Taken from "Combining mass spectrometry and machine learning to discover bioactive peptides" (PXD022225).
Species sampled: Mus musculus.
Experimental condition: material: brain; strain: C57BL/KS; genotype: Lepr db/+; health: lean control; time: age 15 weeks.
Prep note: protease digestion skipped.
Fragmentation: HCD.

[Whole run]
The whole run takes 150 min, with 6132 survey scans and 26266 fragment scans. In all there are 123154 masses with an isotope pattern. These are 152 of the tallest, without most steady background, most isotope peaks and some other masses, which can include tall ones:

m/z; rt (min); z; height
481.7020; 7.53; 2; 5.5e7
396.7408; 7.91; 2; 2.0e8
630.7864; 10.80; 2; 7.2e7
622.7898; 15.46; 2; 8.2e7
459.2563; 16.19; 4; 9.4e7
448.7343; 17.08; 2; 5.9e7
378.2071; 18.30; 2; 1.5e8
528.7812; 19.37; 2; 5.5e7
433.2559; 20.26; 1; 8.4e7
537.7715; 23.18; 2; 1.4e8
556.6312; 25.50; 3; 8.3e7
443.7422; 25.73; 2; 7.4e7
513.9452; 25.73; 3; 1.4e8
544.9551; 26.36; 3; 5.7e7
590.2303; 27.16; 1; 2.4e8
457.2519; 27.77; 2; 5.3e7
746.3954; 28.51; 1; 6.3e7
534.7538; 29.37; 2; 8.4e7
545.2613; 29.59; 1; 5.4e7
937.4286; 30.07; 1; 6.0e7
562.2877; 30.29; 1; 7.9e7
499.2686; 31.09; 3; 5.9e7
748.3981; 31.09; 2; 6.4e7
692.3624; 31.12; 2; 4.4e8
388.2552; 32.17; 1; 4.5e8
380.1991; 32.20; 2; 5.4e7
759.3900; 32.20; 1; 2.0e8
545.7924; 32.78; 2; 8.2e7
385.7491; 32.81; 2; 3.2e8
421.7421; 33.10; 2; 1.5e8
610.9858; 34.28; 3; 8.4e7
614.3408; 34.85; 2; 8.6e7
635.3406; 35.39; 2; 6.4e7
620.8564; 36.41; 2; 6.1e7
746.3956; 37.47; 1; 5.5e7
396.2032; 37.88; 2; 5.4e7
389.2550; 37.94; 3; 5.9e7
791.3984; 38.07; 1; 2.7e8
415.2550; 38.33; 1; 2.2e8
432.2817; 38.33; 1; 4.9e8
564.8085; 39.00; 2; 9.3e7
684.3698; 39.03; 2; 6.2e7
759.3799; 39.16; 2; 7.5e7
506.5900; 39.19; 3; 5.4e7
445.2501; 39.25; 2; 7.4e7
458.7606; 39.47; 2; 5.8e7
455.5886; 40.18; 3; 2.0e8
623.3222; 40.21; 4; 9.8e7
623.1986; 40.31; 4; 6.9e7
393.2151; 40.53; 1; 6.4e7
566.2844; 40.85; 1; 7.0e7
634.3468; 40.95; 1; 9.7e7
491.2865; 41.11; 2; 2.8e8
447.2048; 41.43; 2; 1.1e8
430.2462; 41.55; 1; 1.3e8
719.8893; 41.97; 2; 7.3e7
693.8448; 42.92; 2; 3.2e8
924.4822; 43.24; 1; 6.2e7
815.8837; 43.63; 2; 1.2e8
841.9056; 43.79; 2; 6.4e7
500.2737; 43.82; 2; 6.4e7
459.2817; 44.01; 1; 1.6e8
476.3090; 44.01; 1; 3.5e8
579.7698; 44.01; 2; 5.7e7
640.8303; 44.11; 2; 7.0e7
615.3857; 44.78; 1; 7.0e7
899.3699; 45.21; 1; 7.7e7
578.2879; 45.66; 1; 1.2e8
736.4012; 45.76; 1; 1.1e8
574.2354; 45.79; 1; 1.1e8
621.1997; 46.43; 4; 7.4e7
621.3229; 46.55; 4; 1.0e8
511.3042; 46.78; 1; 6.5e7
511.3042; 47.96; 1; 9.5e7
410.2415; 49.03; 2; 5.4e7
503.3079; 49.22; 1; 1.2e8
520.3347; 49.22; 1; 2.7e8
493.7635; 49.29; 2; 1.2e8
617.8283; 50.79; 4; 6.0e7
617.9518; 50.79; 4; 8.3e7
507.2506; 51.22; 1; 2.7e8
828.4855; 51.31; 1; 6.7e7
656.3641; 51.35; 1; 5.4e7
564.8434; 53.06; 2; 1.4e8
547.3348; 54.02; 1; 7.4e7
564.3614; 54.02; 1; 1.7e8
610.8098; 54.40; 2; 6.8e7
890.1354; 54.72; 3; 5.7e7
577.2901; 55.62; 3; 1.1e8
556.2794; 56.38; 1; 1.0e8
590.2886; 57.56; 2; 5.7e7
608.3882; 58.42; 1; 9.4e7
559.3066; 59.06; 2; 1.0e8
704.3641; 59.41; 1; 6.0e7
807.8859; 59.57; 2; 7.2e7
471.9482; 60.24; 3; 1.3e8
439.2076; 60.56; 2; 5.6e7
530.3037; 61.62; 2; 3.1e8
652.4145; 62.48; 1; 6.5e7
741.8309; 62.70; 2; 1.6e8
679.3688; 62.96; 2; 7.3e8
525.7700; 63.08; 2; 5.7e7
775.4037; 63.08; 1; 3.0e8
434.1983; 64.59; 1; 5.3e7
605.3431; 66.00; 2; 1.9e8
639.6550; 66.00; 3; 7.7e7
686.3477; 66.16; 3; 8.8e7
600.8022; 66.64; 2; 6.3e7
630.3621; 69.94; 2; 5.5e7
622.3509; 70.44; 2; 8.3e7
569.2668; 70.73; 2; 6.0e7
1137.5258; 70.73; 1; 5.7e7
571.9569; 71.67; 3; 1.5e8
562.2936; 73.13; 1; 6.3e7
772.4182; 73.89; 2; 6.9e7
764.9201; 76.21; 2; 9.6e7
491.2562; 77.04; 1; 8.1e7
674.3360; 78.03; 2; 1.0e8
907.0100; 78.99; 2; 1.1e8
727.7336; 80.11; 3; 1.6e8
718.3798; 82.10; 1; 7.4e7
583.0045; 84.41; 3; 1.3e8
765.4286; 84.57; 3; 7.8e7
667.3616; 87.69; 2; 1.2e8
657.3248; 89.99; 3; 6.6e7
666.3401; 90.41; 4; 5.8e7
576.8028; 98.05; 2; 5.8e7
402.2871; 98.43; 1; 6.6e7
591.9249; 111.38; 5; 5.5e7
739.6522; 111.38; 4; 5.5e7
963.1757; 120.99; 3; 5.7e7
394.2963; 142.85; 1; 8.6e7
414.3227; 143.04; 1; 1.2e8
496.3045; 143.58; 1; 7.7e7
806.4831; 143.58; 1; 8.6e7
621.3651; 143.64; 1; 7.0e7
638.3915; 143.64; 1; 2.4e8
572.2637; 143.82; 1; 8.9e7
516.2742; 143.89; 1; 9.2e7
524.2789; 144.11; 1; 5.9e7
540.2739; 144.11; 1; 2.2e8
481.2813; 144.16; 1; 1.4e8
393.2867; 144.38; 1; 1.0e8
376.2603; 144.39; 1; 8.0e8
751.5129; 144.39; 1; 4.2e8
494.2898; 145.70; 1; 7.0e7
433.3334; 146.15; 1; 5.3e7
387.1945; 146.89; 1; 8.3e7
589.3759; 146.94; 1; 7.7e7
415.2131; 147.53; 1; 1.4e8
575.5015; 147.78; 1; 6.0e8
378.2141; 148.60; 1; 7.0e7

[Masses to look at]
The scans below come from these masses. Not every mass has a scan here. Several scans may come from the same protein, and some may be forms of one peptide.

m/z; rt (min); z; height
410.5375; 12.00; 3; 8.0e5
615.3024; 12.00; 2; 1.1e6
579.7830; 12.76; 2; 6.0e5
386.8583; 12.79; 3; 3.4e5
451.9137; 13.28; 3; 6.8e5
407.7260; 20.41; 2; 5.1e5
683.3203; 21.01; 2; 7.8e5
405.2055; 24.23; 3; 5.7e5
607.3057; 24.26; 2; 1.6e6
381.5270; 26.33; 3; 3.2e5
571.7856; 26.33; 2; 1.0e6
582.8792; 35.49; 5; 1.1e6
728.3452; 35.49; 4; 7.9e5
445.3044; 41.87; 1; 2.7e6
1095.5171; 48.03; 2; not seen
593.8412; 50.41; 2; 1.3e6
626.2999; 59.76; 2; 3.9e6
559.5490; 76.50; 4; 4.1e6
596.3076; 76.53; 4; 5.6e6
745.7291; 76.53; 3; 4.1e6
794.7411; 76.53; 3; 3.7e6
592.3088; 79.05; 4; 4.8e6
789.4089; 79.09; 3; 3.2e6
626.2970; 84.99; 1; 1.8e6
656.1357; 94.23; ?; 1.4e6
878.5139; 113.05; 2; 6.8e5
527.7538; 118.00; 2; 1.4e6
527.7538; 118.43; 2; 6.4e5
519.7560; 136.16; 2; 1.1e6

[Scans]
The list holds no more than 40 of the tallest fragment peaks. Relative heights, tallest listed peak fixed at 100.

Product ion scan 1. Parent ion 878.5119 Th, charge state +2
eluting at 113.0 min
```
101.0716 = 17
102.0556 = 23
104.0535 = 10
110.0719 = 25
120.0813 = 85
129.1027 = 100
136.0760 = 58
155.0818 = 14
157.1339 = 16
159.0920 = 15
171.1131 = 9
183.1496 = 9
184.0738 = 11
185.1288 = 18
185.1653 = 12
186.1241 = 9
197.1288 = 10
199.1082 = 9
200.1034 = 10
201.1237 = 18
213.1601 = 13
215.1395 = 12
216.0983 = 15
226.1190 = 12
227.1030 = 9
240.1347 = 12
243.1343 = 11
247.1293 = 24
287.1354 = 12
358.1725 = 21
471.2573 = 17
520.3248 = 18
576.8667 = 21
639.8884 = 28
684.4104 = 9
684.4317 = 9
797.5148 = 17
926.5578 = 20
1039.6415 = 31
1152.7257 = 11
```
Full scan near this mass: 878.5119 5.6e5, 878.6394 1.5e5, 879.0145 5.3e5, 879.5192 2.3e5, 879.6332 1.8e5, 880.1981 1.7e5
Peptide: VITKELIEIISGAAALD, 99%
Source protein: ATP synthase F(1) complex subunit gamma, mitochondrial (Atp5f1c, Q91VR2)
Ion assignments: 247.1293 (y2) | 213.1601 (b2) | 684.4317 (b6) | 797.5148 (b7) | 926.5578 (b8) | 1039.6415 (b9) | 520.3248 (b9++) | 1152.7257 (b10) | 576.8667 (b10++) | 684.4104 (b13++) | 639.8884 (b12-H2O++) | 185.1653 (a2) | 200.1034 (int. GAA) | 216.0983 (int. SGA) | 287.1354 (int. SGAA) | 102.0556 (imm. E)

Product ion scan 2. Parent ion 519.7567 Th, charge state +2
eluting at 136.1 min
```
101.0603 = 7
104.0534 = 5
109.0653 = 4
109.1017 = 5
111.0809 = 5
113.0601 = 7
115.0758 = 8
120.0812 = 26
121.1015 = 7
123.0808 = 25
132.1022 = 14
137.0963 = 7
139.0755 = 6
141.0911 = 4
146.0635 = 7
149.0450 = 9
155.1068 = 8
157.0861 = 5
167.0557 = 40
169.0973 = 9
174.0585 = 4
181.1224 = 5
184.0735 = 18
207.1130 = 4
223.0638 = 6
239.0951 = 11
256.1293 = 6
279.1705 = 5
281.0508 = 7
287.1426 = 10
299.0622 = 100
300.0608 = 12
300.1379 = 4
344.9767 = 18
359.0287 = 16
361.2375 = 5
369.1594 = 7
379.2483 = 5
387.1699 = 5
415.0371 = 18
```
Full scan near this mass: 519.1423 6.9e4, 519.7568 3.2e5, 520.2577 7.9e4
Peptide: (+42.01)-MLSPAMSFL, 98%
Source protein: Methylosome subunit pICln (Icln, P97506)
Ion assignments: 132.1022 (y1) | 279.1705 (y2) | 174.0585 (b1) | 287.1426 (b2) | 146.0635 (a1) | 104.0534 (imm. M) | 120.0812 (imm. F)

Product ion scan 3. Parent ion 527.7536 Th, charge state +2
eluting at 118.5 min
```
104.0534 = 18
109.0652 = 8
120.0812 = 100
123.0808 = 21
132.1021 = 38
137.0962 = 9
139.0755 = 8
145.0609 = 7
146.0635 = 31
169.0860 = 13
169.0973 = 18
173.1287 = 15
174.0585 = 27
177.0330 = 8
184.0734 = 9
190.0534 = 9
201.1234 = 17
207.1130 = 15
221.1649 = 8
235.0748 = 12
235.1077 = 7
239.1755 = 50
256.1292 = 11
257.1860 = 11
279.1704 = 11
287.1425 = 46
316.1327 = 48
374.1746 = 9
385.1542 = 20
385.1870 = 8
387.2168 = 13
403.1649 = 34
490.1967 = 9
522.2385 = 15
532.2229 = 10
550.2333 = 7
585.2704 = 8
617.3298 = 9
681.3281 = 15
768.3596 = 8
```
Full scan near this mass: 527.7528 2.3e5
Against scan 2, this peptide measures about 15.99 Da heavier. Shared peaks include that scan's b1, b2, y1 and y2.
Peptide: (+42.01)-MLSPAM(+15.99)SFL, 99%
Source protein: Methylosome subunit pICln (Icln, P97506)
Ion assignments: 132.1021 (y1) | 279.1704 (y2) | 681.3281 (y6) | 768.3596 (y7) | 174.0585 (b1) | 287.1425 (b2) | 374.1746 (b3) | 617.3298 (y6-CH4SO) | 146.0635 (a1) | 169.0973 (int. PA) | 173.1287 (int. LS-CO) | 201.1234 (int. LS) | 207.1130 (int. SF-CO) | 235.0748 (int. M(+15.99)S) | 235.1077 (int. SF) | 256.1292 (int. SPA) | 316.1327 (int. PAM(+15.99)) | 403.1649 (int. SPAM(+15.99)) | 550.2333 (int. PAM(+15.99)SF) | 104.0534 (imm. M) | 120.0812 (imm. F)

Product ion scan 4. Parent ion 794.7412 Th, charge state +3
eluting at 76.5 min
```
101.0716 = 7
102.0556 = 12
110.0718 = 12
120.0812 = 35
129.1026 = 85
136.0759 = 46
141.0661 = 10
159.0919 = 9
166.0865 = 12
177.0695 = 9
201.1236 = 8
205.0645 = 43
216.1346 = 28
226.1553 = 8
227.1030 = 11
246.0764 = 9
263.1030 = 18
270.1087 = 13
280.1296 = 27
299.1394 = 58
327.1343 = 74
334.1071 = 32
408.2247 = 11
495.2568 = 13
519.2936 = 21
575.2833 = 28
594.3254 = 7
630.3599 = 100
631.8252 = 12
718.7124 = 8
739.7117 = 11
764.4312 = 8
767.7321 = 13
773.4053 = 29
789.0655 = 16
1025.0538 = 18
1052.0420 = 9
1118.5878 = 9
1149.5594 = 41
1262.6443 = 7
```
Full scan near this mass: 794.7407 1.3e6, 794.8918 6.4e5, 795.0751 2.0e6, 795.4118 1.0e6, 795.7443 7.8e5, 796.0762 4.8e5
Peptide: M(+15.99)GESDDSILRLAKADGIVSKNF, 90%
Source protein: Small ribosomal subunit protein eS21 (Rps21, Q9CQR2)
Ion assignments: 166.0865 (y1) | 280.1296 (y2) | 408.2247 (y3) | 495.2568 (y4) | 594.3254 (y5) | 764.4312 (y7) | 1025.0538 (y19++) | 205.0645 (b2) | 334.1071 (b3) | 1052.0420 (b20++) | 263.1030 (y2-NH3) | 141.0661 (b2-CH4SO) | 270.1087 (b3-CH4SO) | 177.0695 (a2) | 773.4053 (precursor-CH4SO+++) | 789.0655 (precursor-NH3+++) | 102.0556 (imm. E) | 120.0812 (imm. F)

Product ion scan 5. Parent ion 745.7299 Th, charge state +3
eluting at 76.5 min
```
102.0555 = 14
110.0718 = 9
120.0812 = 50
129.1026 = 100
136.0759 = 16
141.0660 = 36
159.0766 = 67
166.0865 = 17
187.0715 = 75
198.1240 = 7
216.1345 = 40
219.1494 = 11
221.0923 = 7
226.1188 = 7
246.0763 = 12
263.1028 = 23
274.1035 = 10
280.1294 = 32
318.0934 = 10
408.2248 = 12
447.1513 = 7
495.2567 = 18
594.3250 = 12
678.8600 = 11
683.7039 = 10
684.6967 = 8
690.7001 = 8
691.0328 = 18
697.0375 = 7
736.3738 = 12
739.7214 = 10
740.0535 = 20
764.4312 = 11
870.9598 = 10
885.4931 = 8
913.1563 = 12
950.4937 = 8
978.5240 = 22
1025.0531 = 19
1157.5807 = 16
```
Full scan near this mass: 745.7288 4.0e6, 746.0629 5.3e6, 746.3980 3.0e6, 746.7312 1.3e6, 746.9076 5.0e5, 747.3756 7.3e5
Against scan 4, this peptide measures about 147.03 Da lighter. Shared peaks include that scan's y1, y2, y3, y4, y5, y7 and y19++. Shifted by that mass, divided by the ion's charge: scan 4's b3 to 187.0715 (b2 here), b20++ to 978.5240 (b19++ here).
Peptide: GESDDSILRLAKADGIVSKNF, 99%
Source protein: Small ribosomal subunit protein eS21 (Rps21, Q9CQR2)
Ion assignments: 166.0865 (y1) | 280.1294 (y2) | 408.2248 (y3) | 495.2567 (y4) | 594.3250 (y5) | 764.4312 (y7) | 950.4937 (y9) | 1025.0531 (y19++) | 683.7039 (y19+++) | 187.0715 (b2) | 274.1035 (b3) | 1157.5807 (b11) | 678.8600 (b13++) | 736.3738 (b14++) | 870.9598 (b17++) | 978.5240 (b19++) | 263.1028 (y2-NH3) | 159.0766 (a2) | 739.7214 (precursor-H2O+++) | 740.0535 (precursor-NH3+++) | 198.1240 (int. SK-H2O) | 216.1345 (int. SK) | 318.0934 (int. SDD) | 102.0555 (imm. E) | 120.0812 (imm. F)

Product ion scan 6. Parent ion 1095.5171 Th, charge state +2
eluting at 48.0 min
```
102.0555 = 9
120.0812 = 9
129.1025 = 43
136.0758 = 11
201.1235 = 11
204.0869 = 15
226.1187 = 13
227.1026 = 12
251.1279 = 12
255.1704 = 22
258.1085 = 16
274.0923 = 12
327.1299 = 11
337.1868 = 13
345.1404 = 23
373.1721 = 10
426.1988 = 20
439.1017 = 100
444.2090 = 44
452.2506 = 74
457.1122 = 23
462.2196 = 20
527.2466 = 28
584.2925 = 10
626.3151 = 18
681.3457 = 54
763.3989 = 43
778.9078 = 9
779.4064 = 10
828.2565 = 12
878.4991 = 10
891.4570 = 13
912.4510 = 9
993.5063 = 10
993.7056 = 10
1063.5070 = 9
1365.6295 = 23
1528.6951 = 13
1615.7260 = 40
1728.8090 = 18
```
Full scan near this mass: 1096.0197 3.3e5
Peptide: SSSTVISYSNTGDGAPKVYQE, 90%
Source protein: Myeloid leukemia factor 2 (Mlf2, Q99KX1)
Ion assignments: 763.3989 (y6) | 891.4570 (y8) | 1063.5070 (y10) | 1365.6295 (y13) | 1528.6951 (y14) | 1615.7260 (y15) | 1728.8090 (y16) | 462.2196 (b5) | 258.1085 (y2-H2O) | 345.1404 (b4-H2O) | 444.2090 (b5-H2O) | 226.1187 (int. GAP) | 102.0555 (imm. E) | 136.0758 (imm. Y)

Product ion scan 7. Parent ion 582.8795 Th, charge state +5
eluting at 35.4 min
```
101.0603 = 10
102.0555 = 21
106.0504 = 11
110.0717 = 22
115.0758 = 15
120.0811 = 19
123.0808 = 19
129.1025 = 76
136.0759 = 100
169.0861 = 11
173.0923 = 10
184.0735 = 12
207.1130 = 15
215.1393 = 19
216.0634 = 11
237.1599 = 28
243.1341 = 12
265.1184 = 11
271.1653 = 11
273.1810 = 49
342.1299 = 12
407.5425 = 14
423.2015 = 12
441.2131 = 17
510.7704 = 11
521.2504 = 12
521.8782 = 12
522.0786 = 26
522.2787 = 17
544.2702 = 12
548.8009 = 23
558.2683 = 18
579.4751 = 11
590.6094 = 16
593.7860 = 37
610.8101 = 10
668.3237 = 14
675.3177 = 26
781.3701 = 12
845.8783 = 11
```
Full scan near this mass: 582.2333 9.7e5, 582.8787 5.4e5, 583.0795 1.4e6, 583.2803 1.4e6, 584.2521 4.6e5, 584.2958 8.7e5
Peptide: YEERLTWHAYPEDAENKEKESAKS, 90%
Source protein: Chromobox protein homolog 5 (Cbx5, Q61686)
Ion assignments: 106.0504 (y1) | 510.7704 (y9++) | 610.8101 (y11++) | 407.5425 (y11+++) | 668.3237 (y12++) | 781.3701 (y14++) | 558.2683 (b8++) | 593.7860 (b9++) | 675.3177 (b10++) | 845.8783 (b13++) | 265.1184 (a2) | 579.4751 (precursor-NH3^5) | 342.1299 (int. PED) | 102.0555 (imm. E) | 110.0717 (imm. H) | 136.0759 (imm. Y)

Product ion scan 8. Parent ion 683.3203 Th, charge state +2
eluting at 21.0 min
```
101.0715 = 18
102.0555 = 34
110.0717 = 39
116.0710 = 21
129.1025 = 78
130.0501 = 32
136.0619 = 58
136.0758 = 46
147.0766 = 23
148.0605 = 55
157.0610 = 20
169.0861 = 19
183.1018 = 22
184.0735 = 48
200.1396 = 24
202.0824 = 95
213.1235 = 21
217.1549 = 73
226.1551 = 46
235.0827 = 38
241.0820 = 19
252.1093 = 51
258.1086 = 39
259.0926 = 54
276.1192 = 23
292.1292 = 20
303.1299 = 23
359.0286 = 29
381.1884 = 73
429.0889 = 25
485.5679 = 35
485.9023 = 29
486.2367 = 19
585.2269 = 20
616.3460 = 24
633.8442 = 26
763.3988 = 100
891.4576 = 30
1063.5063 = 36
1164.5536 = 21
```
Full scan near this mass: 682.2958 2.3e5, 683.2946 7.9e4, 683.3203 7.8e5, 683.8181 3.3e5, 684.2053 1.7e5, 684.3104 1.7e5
Compared with scan 6, this peptide measures about 824.39 Da lighter. The peaks in common include scan 6's y6, y8 and y10.
Peptide: SNTGDGAPKVYQE, 99%
Source protein: Myeloid leukemia factor 2 (Mlf2, Q99KX1)
Ion assignments: 148.0605 (y1) | 276.1192 (y2) | 763.3988 (y6) | 891.4576 (y8) | 1063.5063 (y10) | 1164.5536 (y11) | 202.0824 (b2) | 303.1299 (b3) | 130.0501 (y1-H2O) | 258.1086 (y2-H2O) | 259.0926 (y2-NH3) | 184.0735 (b2-H2O) | 585.2269 (b7-H2O) | 226.1551 (int. PK) | 292.1292 (int. YQ) | 616.3460 (int. PKVYQ) | 101.0715 (imm. Q) | 102.0555 (imm. E) | 136.0758 (imm. Y)

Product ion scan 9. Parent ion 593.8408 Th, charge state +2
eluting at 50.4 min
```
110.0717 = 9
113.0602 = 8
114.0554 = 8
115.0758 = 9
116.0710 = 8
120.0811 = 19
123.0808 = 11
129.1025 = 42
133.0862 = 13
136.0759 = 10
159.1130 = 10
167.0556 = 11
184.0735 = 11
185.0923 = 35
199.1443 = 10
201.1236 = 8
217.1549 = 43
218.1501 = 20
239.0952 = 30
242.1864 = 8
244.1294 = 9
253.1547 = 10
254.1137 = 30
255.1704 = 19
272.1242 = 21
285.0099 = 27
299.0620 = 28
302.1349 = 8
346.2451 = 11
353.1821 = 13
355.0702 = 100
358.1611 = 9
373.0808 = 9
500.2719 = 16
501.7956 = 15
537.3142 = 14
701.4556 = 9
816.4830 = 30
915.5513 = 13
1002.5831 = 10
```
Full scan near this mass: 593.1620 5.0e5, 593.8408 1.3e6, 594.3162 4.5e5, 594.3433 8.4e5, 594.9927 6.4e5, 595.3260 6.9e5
Peptide: (+42.01)-AASVDLELKKA, 99%
Source protein: Prefoldin subunit 1 (Pfdn1, Q9CWM4)
Ion assignments: 218.1501 (y2) | 346.2451 (y3) | 701.4556 (y6) | 816.4830 (y7) | 915.5513 (y8) | 1002.5831 (y9) | 501.7956 (y9++) | 537.3142 (y10++) | 114.0554 (b1) | 185.0923 (b2) | 272.1242 (b3) | 201.1236 (y2-NH3) | 254.1137 (b3-H2O) | 353.1821 (b4-H2O) | 244.1294 (a3) | 302.1349 (int. SVD) | 358.1611 (int. DLE)

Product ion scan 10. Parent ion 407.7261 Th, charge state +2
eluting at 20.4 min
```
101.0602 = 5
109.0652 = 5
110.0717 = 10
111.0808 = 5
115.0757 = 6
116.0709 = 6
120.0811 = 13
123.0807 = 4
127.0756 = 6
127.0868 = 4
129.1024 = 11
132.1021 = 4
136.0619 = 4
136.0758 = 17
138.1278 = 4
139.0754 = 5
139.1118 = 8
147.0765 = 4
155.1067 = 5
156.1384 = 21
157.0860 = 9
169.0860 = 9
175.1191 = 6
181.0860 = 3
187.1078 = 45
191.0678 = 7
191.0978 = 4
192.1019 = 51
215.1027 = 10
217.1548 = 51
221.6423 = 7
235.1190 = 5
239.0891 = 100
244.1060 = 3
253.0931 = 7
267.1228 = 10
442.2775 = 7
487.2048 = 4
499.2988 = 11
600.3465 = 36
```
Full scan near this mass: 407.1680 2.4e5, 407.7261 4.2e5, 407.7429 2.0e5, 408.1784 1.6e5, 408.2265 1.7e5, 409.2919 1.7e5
Peptide: DVTGPGLR, 75%
Source protein: Prolactin-releasing peptide (Prlh, B7U2G4), if the peptide is right
Ion assignments: 175.1191 (y1) | 442.2775 (y4) | 221.6423 (y4++) | 499.2988 (y5) | 600.3465 (y6) | 215.1027 (b2) | 187.1078 (a2)

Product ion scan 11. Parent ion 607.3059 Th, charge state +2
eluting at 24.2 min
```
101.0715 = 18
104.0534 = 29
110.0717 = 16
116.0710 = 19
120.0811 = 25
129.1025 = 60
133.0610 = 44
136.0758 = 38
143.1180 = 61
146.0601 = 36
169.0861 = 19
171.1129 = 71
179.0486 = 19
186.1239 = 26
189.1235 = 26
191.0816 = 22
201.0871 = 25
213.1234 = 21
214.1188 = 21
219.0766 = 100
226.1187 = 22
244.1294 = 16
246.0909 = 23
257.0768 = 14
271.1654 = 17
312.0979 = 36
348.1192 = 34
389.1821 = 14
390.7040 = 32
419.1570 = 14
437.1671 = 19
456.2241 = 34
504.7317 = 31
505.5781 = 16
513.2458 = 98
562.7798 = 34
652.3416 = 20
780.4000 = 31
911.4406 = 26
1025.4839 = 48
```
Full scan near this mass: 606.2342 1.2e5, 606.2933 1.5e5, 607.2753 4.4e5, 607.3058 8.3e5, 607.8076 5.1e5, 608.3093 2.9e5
Peptide: KDHASIQMNVA, 99%
Source protein: Small ribosomal subunit protein eS21 (Rps21, Q9CQR2)
Ion assignments: 189.1235 (y2) | 244.1294 (b2) | 652.3416 (b6) | 780.4000 (b7) | 390.7040 (b7++) | 911.4406 (b8) | 456.2241 (b8++) | 1025.4839 (b9) | 513.2458 (b9++) | 562.7798 (b10++) | 171.1129 (y2-H2O) | 226.1187 (b2-H2O) | 504.7317 (b9-NH3++) | 101.0715 (imm. Q) | 104.0534 (imm. M) | 110.0717 (imm. H)

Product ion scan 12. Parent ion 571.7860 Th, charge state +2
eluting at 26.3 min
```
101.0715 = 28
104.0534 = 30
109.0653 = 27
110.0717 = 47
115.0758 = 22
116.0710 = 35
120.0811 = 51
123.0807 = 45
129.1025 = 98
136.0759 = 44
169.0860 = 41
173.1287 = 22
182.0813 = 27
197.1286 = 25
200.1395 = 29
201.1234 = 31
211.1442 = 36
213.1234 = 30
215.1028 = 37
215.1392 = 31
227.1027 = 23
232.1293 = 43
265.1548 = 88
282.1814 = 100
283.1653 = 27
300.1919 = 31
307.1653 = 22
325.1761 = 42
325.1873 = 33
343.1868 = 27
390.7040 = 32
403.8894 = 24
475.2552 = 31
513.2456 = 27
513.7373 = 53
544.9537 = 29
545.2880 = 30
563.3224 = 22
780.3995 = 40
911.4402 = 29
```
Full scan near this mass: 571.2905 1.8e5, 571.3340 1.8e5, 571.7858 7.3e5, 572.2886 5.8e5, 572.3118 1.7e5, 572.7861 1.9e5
Relative to scan 11, the neutral mass is about 71.04 Da lighter. Recurring here: that scan's b7, b7++, b8 and b9++.
Peptide: KDHASIQMNV, 90%
Source protein: Small ribosomal subunit protein eS21 (Rps21, Q9CQR2)
Ion assignments: 232.1293 (y2) | 780.3995 (b7) | 390.7040 (b7++) | 911.4402 (b8) | 513.2456 (b9++) | 215.1028 (y2-NH3) | 227.1027 (b2-NH3) | 101.0715 (imm. Q) | 104.0534 (imm. M) | 110.0717 (imm. H)

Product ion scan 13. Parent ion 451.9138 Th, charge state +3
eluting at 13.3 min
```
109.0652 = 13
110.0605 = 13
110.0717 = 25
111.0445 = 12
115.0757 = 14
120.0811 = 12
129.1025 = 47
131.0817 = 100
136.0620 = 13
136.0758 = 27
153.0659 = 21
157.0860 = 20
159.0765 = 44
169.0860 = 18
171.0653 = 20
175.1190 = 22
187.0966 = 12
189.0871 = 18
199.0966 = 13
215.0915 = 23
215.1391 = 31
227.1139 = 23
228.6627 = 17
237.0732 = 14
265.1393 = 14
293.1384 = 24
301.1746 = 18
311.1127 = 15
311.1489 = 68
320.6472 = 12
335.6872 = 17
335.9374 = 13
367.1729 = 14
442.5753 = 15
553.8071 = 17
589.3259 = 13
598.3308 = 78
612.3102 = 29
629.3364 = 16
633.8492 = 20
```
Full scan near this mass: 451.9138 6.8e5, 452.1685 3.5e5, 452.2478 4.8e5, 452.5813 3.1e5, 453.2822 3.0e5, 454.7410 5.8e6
Peptide: SASNRIIAAKDHA, 90%
Source protein: Small ribosomal subunit protein eS21 (Rps21, Q9CQR2)
Ion assignments: 227.1139 (y2) | 612.3102 (y6) | 598.3308 (y11++) | 633.8492 (y12++) | 159.0765 (b2) | 629.3364 (b6) | 589.3259 (y11-H2O++) | 131.0817 (a2) | 110.0717 (imm. H)

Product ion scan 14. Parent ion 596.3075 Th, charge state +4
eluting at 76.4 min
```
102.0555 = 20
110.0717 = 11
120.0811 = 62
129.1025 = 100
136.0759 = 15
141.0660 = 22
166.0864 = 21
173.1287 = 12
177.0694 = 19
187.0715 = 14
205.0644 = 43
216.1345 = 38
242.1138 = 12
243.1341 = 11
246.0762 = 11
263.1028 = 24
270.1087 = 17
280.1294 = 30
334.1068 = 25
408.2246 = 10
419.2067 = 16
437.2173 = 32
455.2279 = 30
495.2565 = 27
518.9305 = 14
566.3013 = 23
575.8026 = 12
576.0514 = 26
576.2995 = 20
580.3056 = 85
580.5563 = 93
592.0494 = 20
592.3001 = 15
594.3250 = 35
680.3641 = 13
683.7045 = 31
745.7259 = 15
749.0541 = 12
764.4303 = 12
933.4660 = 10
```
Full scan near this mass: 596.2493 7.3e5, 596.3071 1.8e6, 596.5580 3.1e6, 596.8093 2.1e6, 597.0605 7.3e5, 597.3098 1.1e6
Same neutral mass as scan 4, in a different charge state and at about the same time. Recurring here: scan 4's b2, b3, y1, y2, y3, y4, y5 and y7.
Peptide: M(+15.99)GESDDSILRLAKADGIVSKNF, 90%
Source protein: Small ribosomal subunit protein eS21 (Rps21, Q9CQR2)
Ion assignments: 166.0864 (y1) | 280.1294 (y2) | 408.2246 (y3) | 495.2565 (y4) | 594.3250 (y5) | 764.4303 (y7) | 683.7045 (y19+++) | 745.7259 (y21+++) | 205.0644 (b2) | 334.1068 (b3) | 263.1028 (y2-NH3) | 933.4660 (y9-NH3) | 141.0660 (b2-CH4SO) | 270.1087 (b3-CH4SO) | 177.0694 (a2) | 580.3056 (precursor-CH4SO++++) | 592.0494 (precursor-NH3++++) | 102.0555 (imm. E) | 120.0811 (imm. F) | 580.5563 (precursor-CH4SO++++ isotope) | 592.3001 (precursor-NH3++++ isotope)

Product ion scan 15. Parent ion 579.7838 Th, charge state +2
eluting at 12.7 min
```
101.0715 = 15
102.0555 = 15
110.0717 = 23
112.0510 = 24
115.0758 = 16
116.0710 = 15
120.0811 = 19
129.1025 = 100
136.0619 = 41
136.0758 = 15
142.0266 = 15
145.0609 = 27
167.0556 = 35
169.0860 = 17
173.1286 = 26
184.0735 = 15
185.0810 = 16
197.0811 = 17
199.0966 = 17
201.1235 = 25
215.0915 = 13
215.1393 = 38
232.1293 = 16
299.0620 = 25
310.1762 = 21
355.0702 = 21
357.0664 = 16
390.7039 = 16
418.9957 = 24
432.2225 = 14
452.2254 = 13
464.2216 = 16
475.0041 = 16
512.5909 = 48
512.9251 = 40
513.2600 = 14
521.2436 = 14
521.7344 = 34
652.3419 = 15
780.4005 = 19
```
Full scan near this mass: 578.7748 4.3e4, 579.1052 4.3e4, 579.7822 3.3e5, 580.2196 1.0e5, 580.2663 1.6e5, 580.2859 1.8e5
Compared with scan 12, the neutral mass is about 16.00 Da heavier. Shared peaks include scan 12's b7, b7++ and y2. Shifted by that mass, divided by the ion's charge: that scan's b9++ to 521.2436.
Peptide: KDHASIQM(+15.99)NV, 90%
Source protein: Small ribosomal subunit protein eS21 (Rps21, Q9CQR2)
Ion assignments: 232.1293 (y2) | 452.2254 (b4) | 652.3419 (b6) | 780.4005 (b7) | 390.7039 (b7++) | 464.2216 (b8++) | 521.2436 (b9++) | 101.0715 (imm. Q) | 110.0717 (imm. H)

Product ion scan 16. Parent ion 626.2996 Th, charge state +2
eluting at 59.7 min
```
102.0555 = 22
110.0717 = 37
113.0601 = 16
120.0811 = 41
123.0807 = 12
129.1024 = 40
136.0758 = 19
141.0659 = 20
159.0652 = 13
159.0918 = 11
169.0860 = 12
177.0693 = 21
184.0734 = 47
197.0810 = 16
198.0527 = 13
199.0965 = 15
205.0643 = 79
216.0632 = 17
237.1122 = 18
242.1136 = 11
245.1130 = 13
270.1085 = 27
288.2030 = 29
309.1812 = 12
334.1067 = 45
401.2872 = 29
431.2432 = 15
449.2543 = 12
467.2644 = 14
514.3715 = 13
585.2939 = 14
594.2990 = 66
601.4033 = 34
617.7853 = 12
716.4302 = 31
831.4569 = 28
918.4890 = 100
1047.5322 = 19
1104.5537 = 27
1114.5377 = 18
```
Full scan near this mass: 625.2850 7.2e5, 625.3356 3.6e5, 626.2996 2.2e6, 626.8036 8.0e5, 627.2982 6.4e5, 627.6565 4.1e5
Peptide: M(+15.99)GESDDSILRL, 99%
Source protein: Small ribosomal subunit protein eS21 (Rps21, Q9CQR2)
Ion assignments: 288.2030 (y2) | 401.2872 (y3) | 514.3715 (y4) | 601.4033 (y5) | 716.4302 (y6) | 831.4569 (y7) | 918.4890 (y8) | 1047.5322 (y9) | 1104.5537 (y10) | 205.0643 (b2) | 334.1067 (b3) | 141.0659 (b2-CH4SO) | 270.1085 (b3-CH4SO) | 177.0693 (a2) | 594.2990 (precursor-CH4SO++) | 617.7853 (precursor-NH3++) | 102.0555 (imm. E)

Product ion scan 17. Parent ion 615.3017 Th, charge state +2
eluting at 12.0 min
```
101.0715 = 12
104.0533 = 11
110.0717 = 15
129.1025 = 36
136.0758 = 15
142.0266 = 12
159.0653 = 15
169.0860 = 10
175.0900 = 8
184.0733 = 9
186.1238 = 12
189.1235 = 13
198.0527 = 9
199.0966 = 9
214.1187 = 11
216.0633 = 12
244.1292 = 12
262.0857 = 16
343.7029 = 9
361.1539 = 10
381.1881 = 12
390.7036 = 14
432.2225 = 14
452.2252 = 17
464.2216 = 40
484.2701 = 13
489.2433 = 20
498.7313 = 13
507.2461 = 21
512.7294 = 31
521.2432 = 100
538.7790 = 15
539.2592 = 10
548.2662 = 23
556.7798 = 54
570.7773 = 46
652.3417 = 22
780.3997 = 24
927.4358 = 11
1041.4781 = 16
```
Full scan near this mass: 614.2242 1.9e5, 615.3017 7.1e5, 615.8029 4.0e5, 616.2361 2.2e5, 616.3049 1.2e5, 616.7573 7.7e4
Compared with scan 11, the neutral mass is about 15.99 Da heavier. The peaks in common include scan 11's b2, b6, b7, b7++ and y2. Shifted by that mass, divided by the ion's charge: scan 11's b8 to 927.4358, b8++ to 464.2216, b9 to 1041.4781, b9++ to 521.2432, b10++ to 570.7773.
Peptide: KDHASIQM(+15.99)NVA, 99%
Source protein: Small ribosomal subunit protein eS21 (Rps21, Q9CQR2)
Ion assignments: 189.1235 (y2) | 244.1292 (b2) | 381.1881 (b3) | 452.2252 (b4) | 539.2592 (b5) | 652.3417 (b6) | 780.3997 (b7) | 390.7036 (b7++) | 927.4358 (b8) | 464.2216 (b8++) | 1041.4781 (b9) | 521.2432 (b9++) | 570.7773 (b10++) | 512.7294 (b9-NH3++) | 186.1238 (int. NV-CO) | 214.1187 (int. NV) | 262.0857 (int. M(+15.99)N) | 361.1539 (int. M(+15.99)NV) | 101.0715 (imm. Q) | 104.0533 (imm. M) | 110.0717 (imm. H)

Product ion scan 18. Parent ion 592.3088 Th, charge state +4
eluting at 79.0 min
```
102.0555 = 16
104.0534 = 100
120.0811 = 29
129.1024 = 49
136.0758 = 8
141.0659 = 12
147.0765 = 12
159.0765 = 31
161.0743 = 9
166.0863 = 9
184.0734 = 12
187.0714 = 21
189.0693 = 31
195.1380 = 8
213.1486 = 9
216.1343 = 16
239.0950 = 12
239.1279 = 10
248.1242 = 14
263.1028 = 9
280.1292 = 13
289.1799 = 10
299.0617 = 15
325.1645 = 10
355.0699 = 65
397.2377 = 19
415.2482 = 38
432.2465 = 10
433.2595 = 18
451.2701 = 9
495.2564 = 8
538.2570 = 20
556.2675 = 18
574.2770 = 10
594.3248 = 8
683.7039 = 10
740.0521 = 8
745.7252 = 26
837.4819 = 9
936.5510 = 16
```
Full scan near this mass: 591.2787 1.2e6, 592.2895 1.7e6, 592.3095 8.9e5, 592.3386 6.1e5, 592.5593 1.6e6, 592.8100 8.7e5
Against scan 14, this peptide measures about 15.99 Da lighter. Recurring here: scan 14's y1, y2, y4, y5, y19+++ and y21+++. Shifted by that mass: that scan's b2 to 189.0693.
Peptide: MGESDDSILRLAKADGIVSKNF, 90%
Source protein: Small ribosomal subunit protein eS21 (Rps21, Q9CQR2)
Ion assignments: 166.0863 (y1) | 280.1292 (y2) | 495.2564 (y4) | 594.3248 (y5) | 683.7039 (y19+++) | 745.7252 (y21+++) | 189.0693 (b2) | 263.1028 (y2-NH3) | 239.1279 (y4-H2O++) | 161.0743 (a2) | 102.0555 (imm. E) | 104.0534 (imm. M) | 120.0811 (imm. F)

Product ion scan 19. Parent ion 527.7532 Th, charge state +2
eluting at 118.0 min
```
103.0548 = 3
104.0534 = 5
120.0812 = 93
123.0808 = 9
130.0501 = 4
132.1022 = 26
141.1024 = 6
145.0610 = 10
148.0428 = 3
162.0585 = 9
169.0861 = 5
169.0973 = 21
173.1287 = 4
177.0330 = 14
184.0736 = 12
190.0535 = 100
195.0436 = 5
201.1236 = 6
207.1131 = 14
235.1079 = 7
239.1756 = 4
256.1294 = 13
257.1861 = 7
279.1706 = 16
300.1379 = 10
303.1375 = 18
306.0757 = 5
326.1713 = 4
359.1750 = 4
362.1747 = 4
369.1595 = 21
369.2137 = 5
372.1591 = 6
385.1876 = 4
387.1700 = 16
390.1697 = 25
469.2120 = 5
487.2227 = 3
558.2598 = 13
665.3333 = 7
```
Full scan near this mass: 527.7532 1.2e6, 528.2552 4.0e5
Relative to scan 2, the neutral mass is about 15.99 Da heavier. The peaks in common include scan 2's y1 and y2. Shifted by that mass: scan 2's b1 to 190.0535, b2 to 303.1375.
Peptide: (+42.01)-M(+15.99)LSPAMSFL, 99%
Source protein: Methylosome subunit pICln (Icln, P97506)
Ion assignments: 132.1022 (y1) | 279.1706 (y2) | 665.3333 (y6) | 190.0535 (b1) | 303.1375 (b2) | 390.1697 (b3) | 487.2227 (b4) | 558.2598 (b5) | 326.1713 (b3-CH4SO) | 372.1591 (b3-H2O) | 469.2120 (b4-H2O) | 162.0585 (a1) | 362.1747 (a3) | 141.1024 (int. PA-CO) | 169.0973 (int. PA) | 173.1287 (int. LS-CO) | 201.1236 (int. LS) | 207.1131 (int. SF-CO) | 235.1079 (int. SF) | 256.1294 (int. SPA) | 300.1379 (int. PAM) | 369.2137 (int. LSPA) | 387.1700 (int. SPAM) | 104.0534 (imm. M) | 120.0812 (imm. F)

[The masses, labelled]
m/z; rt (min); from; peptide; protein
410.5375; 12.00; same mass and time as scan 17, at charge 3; KDHASIQM(+15.99)NVA; Rps21
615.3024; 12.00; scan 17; KDHASIQM(+15.99)NVA; Rps21
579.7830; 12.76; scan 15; KDHASIQM(+15.99)NV; Rps21
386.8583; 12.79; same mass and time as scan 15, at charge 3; KDHASIQM(+15.99)NV; Rps21
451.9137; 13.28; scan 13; SASNRIIAAKDHA; Rps21
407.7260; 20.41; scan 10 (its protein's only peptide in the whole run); DVTGPGLR (uncertain); Prlh, if the peptide is right (rests on one peptide)
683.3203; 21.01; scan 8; SNTGDGAPKVYQE; Mlf2
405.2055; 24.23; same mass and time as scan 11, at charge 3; KDHASIQMNVA; Rps21
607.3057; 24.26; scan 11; KDHASIQMNVA; Rps21
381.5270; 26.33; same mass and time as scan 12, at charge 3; KDHASIQMNV; Rps21
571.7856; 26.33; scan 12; KDHASIQMNV; Rps21
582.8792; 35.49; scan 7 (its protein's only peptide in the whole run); YEERLTWHAYPEDAENKEKESAKS; Cbx5 (rests on one peptide)
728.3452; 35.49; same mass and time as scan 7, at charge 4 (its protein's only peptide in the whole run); YEERLTWHAYPEDAENKEKESAKS; Cbx5 (rests on one peptide)
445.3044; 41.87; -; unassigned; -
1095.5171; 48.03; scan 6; SSSTVISYSNTGDGAPKVYQE; Mlf2
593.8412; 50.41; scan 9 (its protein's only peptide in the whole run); (+42.01)-AASVDLELKKA; Pfdn1 (rests on one peptide)
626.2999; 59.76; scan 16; M(+15.99)GESDDSILRL; Rps21
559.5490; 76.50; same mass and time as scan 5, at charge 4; GESDDSILRLAKADGIVSKNF; Rps21
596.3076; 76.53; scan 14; M(+15.99)GESDDSILRLAKADGIVSKNF; Rps21
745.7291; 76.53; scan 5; GESDDSILRLAKADGIVSKNF; Rps21
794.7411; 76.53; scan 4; M(+15.99)GESDDSILRLAKADGIVSKNF; Rps21
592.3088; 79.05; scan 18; MGESDDSILRLAKADGIVSKNF; Rps21
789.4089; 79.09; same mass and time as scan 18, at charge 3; MGESDDSILRLAKADGIVSKNF; Rps21
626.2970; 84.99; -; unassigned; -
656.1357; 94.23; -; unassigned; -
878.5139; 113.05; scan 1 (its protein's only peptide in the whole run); VITKELIEIISGAAALD; Atp5f1c (rests on one peptide)
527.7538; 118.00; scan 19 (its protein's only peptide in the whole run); (+42.01)-M(+15.99)LSPAMSFL; Icln (rests on one peptide)
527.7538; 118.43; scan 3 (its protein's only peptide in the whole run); (+42.01)-MLSPAM(+15.99)SFL; Icln (rests on one peptide)
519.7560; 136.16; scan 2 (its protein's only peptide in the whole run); (+42.01)-MLSPAMSFL; Icln (rests on one peptide)

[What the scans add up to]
- Scans 4, 5, 11, 12, 13, 14, 15, 16, 17 and 18: 6 peptides of Small ribosomal subunit protein eS21 (Rps21, Q9CQR2). These scans cover residues 18-37 and 62-83 of its 83 residues.
- Scans 6 and 8: 2 peptides of Myeloid leukemia factor 2 (Mlf2, Q99KX1). These scans cover residues 102-122 of its 247 residues.